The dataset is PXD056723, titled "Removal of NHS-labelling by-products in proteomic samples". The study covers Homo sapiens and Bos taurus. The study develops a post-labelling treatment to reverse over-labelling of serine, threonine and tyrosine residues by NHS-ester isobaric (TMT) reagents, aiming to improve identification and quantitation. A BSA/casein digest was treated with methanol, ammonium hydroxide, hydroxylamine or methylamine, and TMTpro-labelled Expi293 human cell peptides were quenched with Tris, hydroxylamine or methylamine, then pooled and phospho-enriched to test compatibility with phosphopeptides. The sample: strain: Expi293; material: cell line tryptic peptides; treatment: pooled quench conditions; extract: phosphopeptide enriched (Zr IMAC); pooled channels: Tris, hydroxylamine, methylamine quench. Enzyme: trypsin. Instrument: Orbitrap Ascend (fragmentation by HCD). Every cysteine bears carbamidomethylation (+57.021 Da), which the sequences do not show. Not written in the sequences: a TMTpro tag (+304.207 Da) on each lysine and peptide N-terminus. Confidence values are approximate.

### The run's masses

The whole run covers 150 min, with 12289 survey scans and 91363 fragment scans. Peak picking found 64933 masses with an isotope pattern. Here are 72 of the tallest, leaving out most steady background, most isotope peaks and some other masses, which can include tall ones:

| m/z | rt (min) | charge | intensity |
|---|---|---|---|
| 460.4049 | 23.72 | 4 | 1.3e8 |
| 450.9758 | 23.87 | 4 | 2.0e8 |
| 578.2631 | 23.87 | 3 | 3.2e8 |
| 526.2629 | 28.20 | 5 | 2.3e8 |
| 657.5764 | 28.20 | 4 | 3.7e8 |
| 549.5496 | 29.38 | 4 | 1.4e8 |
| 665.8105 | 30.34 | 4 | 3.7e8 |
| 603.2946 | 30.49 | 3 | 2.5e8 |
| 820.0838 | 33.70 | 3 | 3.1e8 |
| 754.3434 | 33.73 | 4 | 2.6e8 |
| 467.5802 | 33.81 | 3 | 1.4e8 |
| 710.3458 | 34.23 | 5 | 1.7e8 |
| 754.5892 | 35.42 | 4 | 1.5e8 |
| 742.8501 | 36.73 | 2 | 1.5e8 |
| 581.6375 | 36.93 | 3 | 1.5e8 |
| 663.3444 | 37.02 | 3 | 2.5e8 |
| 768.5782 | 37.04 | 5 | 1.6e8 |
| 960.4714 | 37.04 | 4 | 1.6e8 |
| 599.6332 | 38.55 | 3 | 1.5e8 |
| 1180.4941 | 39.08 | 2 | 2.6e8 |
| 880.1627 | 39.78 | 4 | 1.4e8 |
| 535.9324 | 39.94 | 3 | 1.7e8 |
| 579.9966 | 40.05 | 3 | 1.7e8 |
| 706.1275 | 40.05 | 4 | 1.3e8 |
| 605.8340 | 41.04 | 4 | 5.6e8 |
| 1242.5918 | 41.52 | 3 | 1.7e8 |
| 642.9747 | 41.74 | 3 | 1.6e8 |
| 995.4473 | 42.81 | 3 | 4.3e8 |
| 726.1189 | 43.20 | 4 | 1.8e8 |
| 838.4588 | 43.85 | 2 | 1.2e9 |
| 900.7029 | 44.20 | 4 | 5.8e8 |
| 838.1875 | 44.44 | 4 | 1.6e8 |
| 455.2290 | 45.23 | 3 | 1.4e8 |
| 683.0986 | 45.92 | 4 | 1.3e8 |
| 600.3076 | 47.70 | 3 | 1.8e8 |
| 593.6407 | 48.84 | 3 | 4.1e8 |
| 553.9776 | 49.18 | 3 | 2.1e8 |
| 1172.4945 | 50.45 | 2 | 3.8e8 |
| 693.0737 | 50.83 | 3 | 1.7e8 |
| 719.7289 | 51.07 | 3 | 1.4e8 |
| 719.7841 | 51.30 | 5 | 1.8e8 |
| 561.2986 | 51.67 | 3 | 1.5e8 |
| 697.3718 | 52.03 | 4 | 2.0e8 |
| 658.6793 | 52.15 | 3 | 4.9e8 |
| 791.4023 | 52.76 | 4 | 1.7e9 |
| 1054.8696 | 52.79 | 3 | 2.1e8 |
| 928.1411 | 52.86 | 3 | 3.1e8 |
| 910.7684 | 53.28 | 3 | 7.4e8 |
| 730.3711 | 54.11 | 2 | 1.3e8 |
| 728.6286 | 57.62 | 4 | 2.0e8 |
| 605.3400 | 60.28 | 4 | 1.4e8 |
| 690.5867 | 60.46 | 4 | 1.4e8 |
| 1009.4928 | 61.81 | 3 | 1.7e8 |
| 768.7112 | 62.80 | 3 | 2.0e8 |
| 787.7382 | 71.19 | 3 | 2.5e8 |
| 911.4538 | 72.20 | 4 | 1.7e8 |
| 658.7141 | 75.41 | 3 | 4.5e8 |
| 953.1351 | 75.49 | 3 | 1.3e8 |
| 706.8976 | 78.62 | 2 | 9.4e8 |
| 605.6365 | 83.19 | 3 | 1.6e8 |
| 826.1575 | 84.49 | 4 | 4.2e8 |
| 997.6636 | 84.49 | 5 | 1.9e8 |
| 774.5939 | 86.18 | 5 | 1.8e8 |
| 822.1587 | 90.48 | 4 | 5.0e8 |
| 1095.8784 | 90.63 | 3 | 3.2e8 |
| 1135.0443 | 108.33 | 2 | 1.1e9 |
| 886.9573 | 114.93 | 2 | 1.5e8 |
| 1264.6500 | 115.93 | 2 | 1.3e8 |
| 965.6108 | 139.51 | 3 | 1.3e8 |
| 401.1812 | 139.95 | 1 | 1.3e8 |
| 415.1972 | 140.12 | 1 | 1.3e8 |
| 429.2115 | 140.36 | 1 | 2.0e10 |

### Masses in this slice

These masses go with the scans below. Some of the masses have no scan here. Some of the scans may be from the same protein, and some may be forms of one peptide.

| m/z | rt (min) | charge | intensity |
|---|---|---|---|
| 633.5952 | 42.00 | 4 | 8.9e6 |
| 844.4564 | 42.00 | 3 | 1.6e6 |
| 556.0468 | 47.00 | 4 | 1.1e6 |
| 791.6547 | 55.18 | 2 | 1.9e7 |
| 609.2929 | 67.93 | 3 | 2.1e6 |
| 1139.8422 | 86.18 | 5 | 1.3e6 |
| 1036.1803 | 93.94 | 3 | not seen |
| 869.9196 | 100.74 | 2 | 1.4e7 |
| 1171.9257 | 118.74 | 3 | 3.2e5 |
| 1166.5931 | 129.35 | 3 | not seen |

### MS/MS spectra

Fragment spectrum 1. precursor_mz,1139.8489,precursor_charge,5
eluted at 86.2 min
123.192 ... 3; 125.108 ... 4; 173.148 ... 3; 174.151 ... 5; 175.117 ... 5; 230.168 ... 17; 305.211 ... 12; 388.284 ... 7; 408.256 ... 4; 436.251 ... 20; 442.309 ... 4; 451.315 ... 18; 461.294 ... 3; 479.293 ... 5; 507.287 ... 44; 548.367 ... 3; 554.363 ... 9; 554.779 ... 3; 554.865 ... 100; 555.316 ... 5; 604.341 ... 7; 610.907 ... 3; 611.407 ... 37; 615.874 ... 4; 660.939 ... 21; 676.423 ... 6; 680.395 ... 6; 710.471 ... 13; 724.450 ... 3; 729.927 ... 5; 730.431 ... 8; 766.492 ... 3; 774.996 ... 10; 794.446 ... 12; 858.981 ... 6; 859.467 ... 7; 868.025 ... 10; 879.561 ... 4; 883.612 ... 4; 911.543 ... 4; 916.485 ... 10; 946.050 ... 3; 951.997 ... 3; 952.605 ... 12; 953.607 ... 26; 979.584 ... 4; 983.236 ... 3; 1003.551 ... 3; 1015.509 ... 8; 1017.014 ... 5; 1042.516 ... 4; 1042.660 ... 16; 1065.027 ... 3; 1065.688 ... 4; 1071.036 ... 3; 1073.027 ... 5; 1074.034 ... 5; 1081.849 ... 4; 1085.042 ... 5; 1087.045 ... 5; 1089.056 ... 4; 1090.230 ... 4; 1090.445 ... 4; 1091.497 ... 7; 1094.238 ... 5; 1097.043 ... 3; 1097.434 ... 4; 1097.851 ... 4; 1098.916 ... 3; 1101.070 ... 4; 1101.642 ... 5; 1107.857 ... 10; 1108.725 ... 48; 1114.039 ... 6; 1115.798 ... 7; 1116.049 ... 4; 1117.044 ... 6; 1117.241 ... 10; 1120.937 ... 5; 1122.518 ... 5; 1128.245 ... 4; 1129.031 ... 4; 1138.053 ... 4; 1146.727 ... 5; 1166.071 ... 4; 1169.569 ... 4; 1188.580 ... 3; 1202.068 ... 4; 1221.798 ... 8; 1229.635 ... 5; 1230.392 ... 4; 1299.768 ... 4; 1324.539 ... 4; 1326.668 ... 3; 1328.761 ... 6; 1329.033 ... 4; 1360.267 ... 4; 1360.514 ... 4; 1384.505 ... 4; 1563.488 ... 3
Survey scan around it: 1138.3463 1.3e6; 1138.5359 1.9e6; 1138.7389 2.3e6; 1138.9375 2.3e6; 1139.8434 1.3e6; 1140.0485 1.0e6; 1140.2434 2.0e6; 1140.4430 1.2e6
Annotation: none made
Plausible peptides: no peptide assigned

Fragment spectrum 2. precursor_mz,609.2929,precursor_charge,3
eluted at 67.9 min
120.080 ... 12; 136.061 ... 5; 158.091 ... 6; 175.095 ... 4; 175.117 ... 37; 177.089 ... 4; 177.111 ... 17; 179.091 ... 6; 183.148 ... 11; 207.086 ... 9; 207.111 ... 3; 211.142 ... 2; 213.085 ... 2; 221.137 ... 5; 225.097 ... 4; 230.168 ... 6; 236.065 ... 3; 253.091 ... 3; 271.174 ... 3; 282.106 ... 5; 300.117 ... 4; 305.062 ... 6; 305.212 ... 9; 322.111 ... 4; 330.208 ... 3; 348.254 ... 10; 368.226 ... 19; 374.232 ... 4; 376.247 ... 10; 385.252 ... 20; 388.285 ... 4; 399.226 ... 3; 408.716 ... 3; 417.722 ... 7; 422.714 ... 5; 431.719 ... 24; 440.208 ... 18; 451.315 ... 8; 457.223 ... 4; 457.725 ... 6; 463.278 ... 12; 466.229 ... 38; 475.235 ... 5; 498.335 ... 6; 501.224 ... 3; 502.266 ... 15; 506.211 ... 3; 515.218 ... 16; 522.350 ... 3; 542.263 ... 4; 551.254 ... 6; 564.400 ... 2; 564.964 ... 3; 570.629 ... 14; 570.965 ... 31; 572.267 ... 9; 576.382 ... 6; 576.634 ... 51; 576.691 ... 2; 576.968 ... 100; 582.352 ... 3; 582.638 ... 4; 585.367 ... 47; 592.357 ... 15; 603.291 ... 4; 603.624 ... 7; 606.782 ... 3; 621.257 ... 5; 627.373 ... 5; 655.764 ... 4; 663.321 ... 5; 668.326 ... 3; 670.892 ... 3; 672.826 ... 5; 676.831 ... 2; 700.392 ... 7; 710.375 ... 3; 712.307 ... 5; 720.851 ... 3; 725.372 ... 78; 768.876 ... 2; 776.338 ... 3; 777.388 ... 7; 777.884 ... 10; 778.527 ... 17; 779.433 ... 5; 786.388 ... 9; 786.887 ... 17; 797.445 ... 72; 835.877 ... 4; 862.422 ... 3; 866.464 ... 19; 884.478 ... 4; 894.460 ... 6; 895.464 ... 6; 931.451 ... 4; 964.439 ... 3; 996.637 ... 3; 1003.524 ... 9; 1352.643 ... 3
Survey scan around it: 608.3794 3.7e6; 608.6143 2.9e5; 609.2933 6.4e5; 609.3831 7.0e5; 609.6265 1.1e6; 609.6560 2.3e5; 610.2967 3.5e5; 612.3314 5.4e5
Annotation:
y1 +R 175.117
y3 +PL 385.252
y4 +L 498.335
y5 +S 585.367
y6 +D 700.392
y7 +P 797.445
y7^2+ 399.226
y8 +S(ph) 964.439
y9^2+ +H 551.254
b1 +A 376.247
b2 +S 463.278
b4 +FD 725.372
b5 +H 862.422
b5^2+ 431.719
b6^2+ +S(ph) 515.218
b8^2+ +PD 621.257
y1-17 158.091
y2-17 271.174
y3-17 368.226
y7-18 779.433
y8-98 866.464
y9-98 1003.524
y9-98^2+ 502.266
y12-98 1352.643
y12-98^2+ 676.831
b5-18^2+ 422.714
b6-98 931.451
b6-98^2+ 466.229
b6-18^2+ 506.211
b8-98^2+ 572.267
b9-18^2+ 655.764
b10-18^2+ 712.307
b11-98^2+ 720.851
b12-98^2+ 777.388
a1 348.254
a3 582.352
parent-98^3+ 576.634
parent-18^3+ 603.291
int LP-28 183.148
int LP 211.142
int PD 213.085
int DH-28 225.097
int DH 253.091
int PDS-18 282.106
int PDS 300.117
int HS(ph) 305.062
imm. F 120.080
tag ion 305.212
parent-98^3+ 13C 576.968
parent-18^3+ 13C 603.624
b12-98^2+ 13C 777.884
Plausible peptides: {"ASFDHS(ph)PDSLPLR": "99%"}

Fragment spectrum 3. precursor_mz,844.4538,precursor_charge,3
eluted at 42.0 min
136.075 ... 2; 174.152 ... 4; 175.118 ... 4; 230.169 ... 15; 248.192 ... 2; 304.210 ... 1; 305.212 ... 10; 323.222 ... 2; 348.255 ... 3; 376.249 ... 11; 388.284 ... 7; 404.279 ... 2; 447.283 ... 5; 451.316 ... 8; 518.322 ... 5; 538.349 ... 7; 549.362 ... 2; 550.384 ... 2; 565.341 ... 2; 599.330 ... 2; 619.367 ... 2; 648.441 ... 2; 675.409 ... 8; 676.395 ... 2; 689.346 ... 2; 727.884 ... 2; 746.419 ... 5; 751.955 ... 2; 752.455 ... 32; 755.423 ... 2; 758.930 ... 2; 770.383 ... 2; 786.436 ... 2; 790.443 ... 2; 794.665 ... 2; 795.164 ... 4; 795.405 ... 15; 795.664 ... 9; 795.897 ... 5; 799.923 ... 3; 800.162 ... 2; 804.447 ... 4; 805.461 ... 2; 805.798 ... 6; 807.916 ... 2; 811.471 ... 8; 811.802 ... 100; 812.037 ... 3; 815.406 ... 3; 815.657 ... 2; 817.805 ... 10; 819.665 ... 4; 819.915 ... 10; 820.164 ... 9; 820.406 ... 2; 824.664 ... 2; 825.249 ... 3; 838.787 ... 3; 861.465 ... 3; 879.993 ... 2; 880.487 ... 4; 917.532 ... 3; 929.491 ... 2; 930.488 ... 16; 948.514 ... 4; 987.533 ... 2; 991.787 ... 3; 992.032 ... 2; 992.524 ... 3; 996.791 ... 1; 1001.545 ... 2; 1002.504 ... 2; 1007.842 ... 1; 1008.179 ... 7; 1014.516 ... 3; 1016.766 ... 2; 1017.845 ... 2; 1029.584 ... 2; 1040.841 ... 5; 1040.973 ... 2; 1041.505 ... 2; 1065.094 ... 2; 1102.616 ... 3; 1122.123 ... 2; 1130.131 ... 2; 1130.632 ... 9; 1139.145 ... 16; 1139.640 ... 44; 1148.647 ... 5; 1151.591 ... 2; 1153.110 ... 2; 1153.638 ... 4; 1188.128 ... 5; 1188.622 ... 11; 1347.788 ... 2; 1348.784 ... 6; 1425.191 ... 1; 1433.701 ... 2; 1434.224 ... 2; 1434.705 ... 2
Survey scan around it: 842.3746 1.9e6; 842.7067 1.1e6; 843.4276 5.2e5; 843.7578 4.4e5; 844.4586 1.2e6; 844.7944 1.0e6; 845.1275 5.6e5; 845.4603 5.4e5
Annotation:
y1 +K 451.316
y2 +S 538.349
y3 +H 675.409
y4 +E 804.447
y5 +L 917.532
y8^2+ +PGK 752.455
b1 +A 376.249
b2 +A 447.283
b3 +A 518.322
b4 +T 619.367
b5 +G 676.395
b7 +NA 861.465
b11^2+ 807.916
y4-18 786.436
y15-98^2+ 1029.584
b8-98 930.488
b11-98^2+ 758.930
b13-98^2+ 879.993
b14-98^2+ 948.514
b15-98^2+ 992.032
a1 348.255
parent-98^3+ 811.802
parent-17^3+ 838.787
tag ion 305.212
Plausible peptides: {"AAATGNAS(ph)PGKLEHSK": "99%"}

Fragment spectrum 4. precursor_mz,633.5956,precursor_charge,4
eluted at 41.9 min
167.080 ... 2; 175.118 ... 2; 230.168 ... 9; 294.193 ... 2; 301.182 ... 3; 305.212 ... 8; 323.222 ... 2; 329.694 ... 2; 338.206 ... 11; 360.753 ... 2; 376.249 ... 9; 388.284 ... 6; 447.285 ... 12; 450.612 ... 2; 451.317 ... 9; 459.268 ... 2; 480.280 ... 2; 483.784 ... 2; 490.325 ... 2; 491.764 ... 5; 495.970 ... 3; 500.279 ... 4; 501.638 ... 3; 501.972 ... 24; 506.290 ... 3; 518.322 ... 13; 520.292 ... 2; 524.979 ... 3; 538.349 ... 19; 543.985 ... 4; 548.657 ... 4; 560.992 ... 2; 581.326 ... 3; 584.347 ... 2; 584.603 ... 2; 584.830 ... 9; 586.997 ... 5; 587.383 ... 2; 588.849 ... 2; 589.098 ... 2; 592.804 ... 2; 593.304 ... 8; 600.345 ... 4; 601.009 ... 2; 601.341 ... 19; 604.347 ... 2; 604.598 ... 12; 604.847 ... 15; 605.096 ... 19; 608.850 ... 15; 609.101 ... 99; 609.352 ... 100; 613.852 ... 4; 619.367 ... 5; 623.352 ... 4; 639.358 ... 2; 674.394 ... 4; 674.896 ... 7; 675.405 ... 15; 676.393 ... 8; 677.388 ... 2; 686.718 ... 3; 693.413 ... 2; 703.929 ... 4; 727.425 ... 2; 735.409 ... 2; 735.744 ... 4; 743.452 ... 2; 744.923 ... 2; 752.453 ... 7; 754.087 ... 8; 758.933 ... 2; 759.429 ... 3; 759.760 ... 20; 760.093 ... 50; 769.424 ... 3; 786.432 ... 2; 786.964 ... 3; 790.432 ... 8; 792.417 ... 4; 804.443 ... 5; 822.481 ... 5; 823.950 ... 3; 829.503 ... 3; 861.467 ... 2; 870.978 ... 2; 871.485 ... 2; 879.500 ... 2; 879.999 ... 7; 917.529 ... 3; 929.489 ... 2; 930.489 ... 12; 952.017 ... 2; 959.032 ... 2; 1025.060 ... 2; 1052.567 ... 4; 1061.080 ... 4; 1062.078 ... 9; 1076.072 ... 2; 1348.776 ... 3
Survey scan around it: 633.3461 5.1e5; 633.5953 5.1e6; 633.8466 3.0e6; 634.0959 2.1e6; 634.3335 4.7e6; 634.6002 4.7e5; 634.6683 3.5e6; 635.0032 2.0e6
The same neutral mass as scan 3, at another charge and at about the same time. The peaks in common include that scan's b5, b7, y1, y2, y3, y4, y5 and y8^2+.
Annotation:
y1 +K 451.317
y2 +S 538.349
y3 +H 675.405
y3^2+ 338.206
y4 +E 804.443
y5 +L 917.529
y5^2+ 459.268
y6^3+ +K 450.612
y7^2+ +G 703.929
y8^2+ +P 752.453
y8^3+ 501.972
b1 +A 376.249
b2 +A 447.285
b3 +A 518.322
b4 +T 619.367
b5 +G 676.393
b6 +N 790.432
b7 +A 861.467
y3-17^2+ 329.694
y4-18 786.432
y8-18^2+ 743.452
y9-98^2+ 786.964
y10-98^2+ 822.481
y11-98^2+ 879.500
b8-98 930.489
b11-98^2+ 758.933
b13-98^2+ 879.999
a3 490.325
parent-98^4+ 609.101
int PGK 587.383
int PGKLE 829.503
tag ion 305.212
parent-98^4+ 13C 609.352
b11-98^2+ 13C 759.429
Plausible peptides: {"AAATGNAS(ph)PGKLEHSK": "99%"}

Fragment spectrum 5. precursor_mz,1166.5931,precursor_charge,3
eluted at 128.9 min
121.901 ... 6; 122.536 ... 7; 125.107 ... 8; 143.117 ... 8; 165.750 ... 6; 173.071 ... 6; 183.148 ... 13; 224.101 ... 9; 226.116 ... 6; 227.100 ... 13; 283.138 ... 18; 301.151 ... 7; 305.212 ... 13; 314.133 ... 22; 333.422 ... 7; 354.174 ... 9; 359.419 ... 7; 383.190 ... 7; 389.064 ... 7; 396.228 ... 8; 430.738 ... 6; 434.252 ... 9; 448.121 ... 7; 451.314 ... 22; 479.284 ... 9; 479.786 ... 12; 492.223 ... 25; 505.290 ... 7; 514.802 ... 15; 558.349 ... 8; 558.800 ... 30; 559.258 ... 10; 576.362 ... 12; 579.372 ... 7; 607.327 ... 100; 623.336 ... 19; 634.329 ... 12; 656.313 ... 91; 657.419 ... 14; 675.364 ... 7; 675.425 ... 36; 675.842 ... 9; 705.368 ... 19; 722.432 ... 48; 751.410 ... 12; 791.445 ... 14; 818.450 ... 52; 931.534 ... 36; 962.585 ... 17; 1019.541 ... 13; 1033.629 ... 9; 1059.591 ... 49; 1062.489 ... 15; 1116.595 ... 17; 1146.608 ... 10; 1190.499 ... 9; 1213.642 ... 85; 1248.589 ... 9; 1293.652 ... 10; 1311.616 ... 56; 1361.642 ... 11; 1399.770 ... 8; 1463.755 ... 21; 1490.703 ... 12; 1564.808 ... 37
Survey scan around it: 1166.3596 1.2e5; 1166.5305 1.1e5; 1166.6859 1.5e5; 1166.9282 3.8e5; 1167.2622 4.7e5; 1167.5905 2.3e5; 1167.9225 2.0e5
Annotation:
y1 +K 451.314
y4 +PSS 722.432
y7^2+ +PMS(ph) 559.258
y9 +PP 1311.616
y9^2+ 656.313
b1 +E 434.252
b2 +A 505.290
b3 +E 634.329
b4 +A 705.368
b5 +L 818.450
b6 +L 931.534
b7 +Q 1059.591
b8 +S 1146.608
b9 +M(ox) 1293.652
b11 +GL 1463.755
b12 +T 1564.808
y5-98 791.445
y5-98^2+ 396.228
y7-98 1019.541
y8-98 1116.595
y8-98^2+ 558.800
y9-98 1213.642
y9-98^2+ 607.327
int PE 227.100
int PES 314.133
int PESPIV 623.336
tag ion 305.212
Plausible peptides: {"EAEALLQSM(ox)GLTPESPIVPPPMS(ph)PSSK": "99%"}

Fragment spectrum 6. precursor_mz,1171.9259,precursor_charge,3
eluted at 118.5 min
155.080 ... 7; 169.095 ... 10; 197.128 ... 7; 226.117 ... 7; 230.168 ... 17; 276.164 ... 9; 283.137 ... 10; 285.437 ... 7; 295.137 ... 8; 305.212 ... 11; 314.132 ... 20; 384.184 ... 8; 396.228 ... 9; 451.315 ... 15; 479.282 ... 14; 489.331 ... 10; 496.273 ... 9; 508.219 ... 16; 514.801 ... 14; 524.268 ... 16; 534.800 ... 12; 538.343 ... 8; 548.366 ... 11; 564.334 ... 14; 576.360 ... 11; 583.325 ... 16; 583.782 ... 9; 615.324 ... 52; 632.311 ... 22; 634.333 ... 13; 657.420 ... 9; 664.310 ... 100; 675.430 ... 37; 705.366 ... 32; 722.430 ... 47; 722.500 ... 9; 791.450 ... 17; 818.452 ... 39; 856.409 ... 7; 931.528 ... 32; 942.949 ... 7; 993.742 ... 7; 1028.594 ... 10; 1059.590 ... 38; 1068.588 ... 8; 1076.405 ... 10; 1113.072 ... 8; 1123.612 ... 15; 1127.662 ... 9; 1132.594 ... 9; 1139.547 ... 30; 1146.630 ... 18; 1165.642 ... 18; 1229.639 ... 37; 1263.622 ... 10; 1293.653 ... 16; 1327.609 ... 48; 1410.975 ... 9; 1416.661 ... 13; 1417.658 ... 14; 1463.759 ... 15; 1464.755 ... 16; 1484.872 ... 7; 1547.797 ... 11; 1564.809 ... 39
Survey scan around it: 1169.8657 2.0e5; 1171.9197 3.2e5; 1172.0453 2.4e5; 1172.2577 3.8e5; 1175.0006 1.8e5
Relative to scan 5, this peptide measures about 16.00 Da heavier. The peaks in common include that scan's b6, b7, b8, b9, b11, b12, y1 and y4. Shifted by that mass, divided by the ion's charge: that scan's y9 to 1327.609, y9^2+ to 664.310.
Annotation:
y1 +K 451.315
y2 +S 538.343
y4 +PS 722.430
y9 1327.609
y9^2+ 664.310
b3 +EAE 634.333
b4 +A 705.366
b5 +L 818.452
b6 +L 931.528
b7 +Q 1059.590
b8 +S 1146.630
b9 +M(ox) 1293.653
b11 +GL 1463.759
b12 +T 1564.809
y5-98 791.450
y5-98^2+ 396.228
y8-98 1132.594
y9-98 1229.639
y9-64 1263.622
y9-98^2+ 615.324
y9-64^2+ 632.311
b12-17 1547.797
int VP 197.128
int PES 314.132
int PESPI 524.268
tag ion 305.212
b11 13C 1464.755
Plausible peptides: {"EAEALLQSM(ox)GLTPESPIVPPPM(ox)S(ph)PSSK": "99%"}

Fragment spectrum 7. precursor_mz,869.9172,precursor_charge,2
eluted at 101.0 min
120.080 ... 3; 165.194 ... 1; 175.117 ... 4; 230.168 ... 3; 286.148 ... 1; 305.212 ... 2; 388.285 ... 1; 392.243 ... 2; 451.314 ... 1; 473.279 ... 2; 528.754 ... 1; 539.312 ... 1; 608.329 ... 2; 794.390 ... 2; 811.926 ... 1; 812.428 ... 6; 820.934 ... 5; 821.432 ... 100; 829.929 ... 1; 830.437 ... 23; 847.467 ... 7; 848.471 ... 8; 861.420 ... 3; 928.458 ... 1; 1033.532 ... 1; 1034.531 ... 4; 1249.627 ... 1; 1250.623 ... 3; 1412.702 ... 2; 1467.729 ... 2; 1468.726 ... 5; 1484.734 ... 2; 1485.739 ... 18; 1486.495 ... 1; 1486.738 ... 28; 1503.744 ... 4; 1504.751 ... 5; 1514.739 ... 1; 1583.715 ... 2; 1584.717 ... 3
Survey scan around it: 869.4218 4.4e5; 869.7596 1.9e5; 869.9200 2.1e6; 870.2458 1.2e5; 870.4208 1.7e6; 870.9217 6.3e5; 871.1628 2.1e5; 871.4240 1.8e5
Annotation:
y1 +R 175.117
y4 +GIQ 473.279
y7 +NFI 847.467
y9 +AD 1033.532
b1 +S 392.243
b2 +F 539.312
y2-17 286.148
y7-17 830.437
y11-98 1249.627
b3-98 608.329
b5-98 794.390
parent-98^2+ 820.934
imm. F 120.080
tag ion 305.212
y7 13C 848.471
Plausible peptides: {"SFS(ph)ADNFIGIQR": "99%"}

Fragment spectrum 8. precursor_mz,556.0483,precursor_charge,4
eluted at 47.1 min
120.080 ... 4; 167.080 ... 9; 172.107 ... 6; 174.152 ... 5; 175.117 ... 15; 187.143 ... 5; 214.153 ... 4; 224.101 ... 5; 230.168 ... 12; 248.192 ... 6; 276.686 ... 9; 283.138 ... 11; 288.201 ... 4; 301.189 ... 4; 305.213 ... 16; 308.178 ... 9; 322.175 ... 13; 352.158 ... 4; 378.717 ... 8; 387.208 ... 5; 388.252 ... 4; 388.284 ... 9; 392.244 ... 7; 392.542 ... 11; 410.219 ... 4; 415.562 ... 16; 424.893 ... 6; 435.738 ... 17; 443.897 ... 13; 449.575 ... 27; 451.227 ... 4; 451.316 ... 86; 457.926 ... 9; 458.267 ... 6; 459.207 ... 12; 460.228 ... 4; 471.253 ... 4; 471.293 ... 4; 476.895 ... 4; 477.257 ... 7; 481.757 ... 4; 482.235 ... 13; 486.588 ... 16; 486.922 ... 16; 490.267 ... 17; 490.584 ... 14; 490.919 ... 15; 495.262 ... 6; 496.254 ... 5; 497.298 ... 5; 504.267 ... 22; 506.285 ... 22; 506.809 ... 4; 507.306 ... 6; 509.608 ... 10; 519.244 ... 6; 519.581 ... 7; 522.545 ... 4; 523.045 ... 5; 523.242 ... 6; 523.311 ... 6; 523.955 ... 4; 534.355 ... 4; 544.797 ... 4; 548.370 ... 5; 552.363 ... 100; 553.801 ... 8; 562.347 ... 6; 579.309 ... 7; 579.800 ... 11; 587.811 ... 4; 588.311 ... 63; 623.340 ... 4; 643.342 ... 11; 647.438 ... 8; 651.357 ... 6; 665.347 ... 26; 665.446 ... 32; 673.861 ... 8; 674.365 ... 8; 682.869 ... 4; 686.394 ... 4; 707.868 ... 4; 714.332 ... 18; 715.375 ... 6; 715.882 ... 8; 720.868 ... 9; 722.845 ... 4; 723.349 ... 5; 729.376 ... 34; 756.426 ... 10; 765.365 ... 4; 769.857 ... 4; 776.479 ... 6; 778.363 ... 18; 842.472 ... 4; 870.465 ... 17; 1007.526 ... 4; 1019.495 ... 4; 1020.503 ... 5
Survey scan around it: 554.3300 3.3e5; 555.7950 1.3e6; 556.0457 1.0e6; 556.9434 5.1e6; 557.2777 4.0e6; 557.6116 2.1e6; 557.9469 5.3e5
Annotation:
y1 +K 451.316
y2 +T 552.363
y2^2+ 276.686
y3 +L 665.446
b1 +S 392.244
b2 +N 506.285
b3 +H 643.342
b3^2+ 322.175
b4 +L 756.426
b4^2+ 378.717
b5 +N 870.465
b5^2+ 435.738
b6 +H 1007.526
b6^2+ 504.267
b7^2+ +V 553.801
b10^2+ +S(ph)PG 714.332
b11^2+ +Q 778.363
b11^3+ 519.244
y2-18 534.355
y3-18 647.438
y4-17 776.479
y4-18^2+ 388.252
b6-18^2+ 495.262
b7-18^2+ 544.797
b8-98^2+ 588.311
b10-98^2+ 665.347
b11-98^2+ 729.376
b11-17^2+ 769.857
a5 842.472
int PGQ 283.138
tag ion 305.213
b11^3+ 13C 519.581
Plausible peptides: {"SNHLNHVS(ph)PGQLTK isolated at M+1": "99%"}

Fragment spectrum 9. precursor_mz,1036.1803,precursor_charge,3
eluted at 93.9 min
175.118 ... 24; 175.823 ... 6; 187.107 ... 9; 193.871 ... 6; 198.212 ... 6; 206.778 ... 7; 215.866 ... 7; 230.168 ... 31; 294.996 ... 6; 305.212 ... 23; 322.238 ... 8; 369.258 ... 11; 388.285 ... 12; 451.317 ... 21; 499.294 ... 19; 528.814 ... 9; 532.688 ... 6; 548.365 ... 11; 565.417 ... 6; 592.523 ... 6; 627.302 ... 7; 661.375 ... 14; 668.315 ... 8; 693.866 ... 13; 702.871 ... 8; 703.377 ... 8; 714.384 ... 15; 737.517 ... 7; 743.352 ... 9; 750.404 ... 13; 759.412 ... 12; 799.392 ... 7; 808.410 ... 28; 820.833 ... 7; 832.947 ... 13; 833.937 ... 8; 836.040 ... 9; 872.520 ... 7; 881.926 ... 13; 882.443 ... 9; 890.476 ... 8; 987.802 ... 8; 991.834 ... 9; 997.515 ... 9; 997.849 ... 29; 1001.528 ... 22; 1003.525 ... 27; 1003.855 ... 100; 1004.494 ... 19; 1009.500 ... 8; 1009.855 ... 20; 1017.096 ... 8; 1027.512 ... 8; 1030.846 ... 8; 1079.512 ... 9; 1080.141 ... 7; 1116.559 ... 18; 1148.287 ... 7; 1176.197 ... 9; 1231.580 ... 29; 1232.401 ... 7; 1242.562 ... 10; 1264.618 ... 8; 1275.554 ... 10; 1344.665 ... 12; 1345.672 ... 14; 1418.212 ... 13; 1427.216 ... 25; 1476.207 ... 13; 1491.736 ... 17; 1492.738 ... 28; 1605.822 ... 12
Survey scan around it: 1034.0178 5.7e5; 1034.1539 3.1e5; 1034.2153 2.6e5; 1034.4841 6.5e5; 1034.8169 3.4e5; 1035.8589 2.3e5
Annotation:
y1 +R 175.118
y4 +PNL 499.294
y6 +SQ 714.384
y9 +STV 1001.528
y10 +D 1116.559
y11 +D 1231.580
y12 +L 1344.665
y13 +F 1491.736
b1 +K 737.517
b1^2+ 369.258
b9^2+ 881.926
b4-98^2+ 528.814
b7-98^2+ 702.871
b7-17^2+ 743.352
b8-98^2+ 759.412
b8-18^2+ 799.392
b9-98^2+ 832.947
parent-98^3+ 1003.525
tag ion 305.212
b7-98^2+ 13C 703.377
y12 13C 1345.672
y13 13C 1492.738
Plausible peptides: {"KYSS(ph)CSTIFLDDSTVSQPNLR": "45%", "KYS(ph)SCSTIFLDDSTVSQPNLR": "45%"}

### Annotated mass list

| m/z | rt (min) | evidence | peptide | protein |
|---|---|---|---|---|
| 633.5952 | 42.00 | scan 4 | AAATGNAS(ph)PGKLEHSK | KDM1B |
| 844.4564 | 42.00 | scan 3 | AAATGNAS(ph)PGKLEHSK | KDM1B |
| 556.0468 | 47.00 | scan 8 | SNHLNHVS(ph)PGQLTK isolated at M+1 | CCNYL1 |
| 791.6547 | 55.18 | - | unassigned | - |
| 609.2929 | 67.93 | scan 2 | ASFDHS(ph)PDSLPLR | KDM1B |
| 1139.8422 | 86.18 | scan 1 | unassigned | - |
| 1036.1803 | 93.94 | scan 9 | KYSS(ph)CSTIFLDDSTVSQPNLR (site uncertain) | CCNYL1 |
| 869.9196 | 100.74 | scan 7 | SFS(ph)ADNFIGIQR | CCNYL1 |
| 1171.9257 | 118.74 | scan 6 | EAEALLQSM(ox)GLTPESPIVPPPM(ox)S(ph)PSSK | a variant or close relative of DYNC1I2 |
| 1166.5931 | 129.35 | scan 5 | EAEALLQSM(ox)GLTPESPIVPPPMS(ph)PSSK | a variant or close relative of DYNC1I2 |

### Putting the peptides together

- Scans 2, 3 and 4: 2 peptides of Lysine-specific histone demethylase 2 (KDM1B, Q8NB78). These scans cover residues 12-24 and 240-255 of its 822 residues.
- Scans 7, 8 and 9: 3 peptides of Cyclin-Y-like protein 1 (CCNYL1, Q8N7R7). These scans cover residues 105-139 and 342-353 of its 359 residues.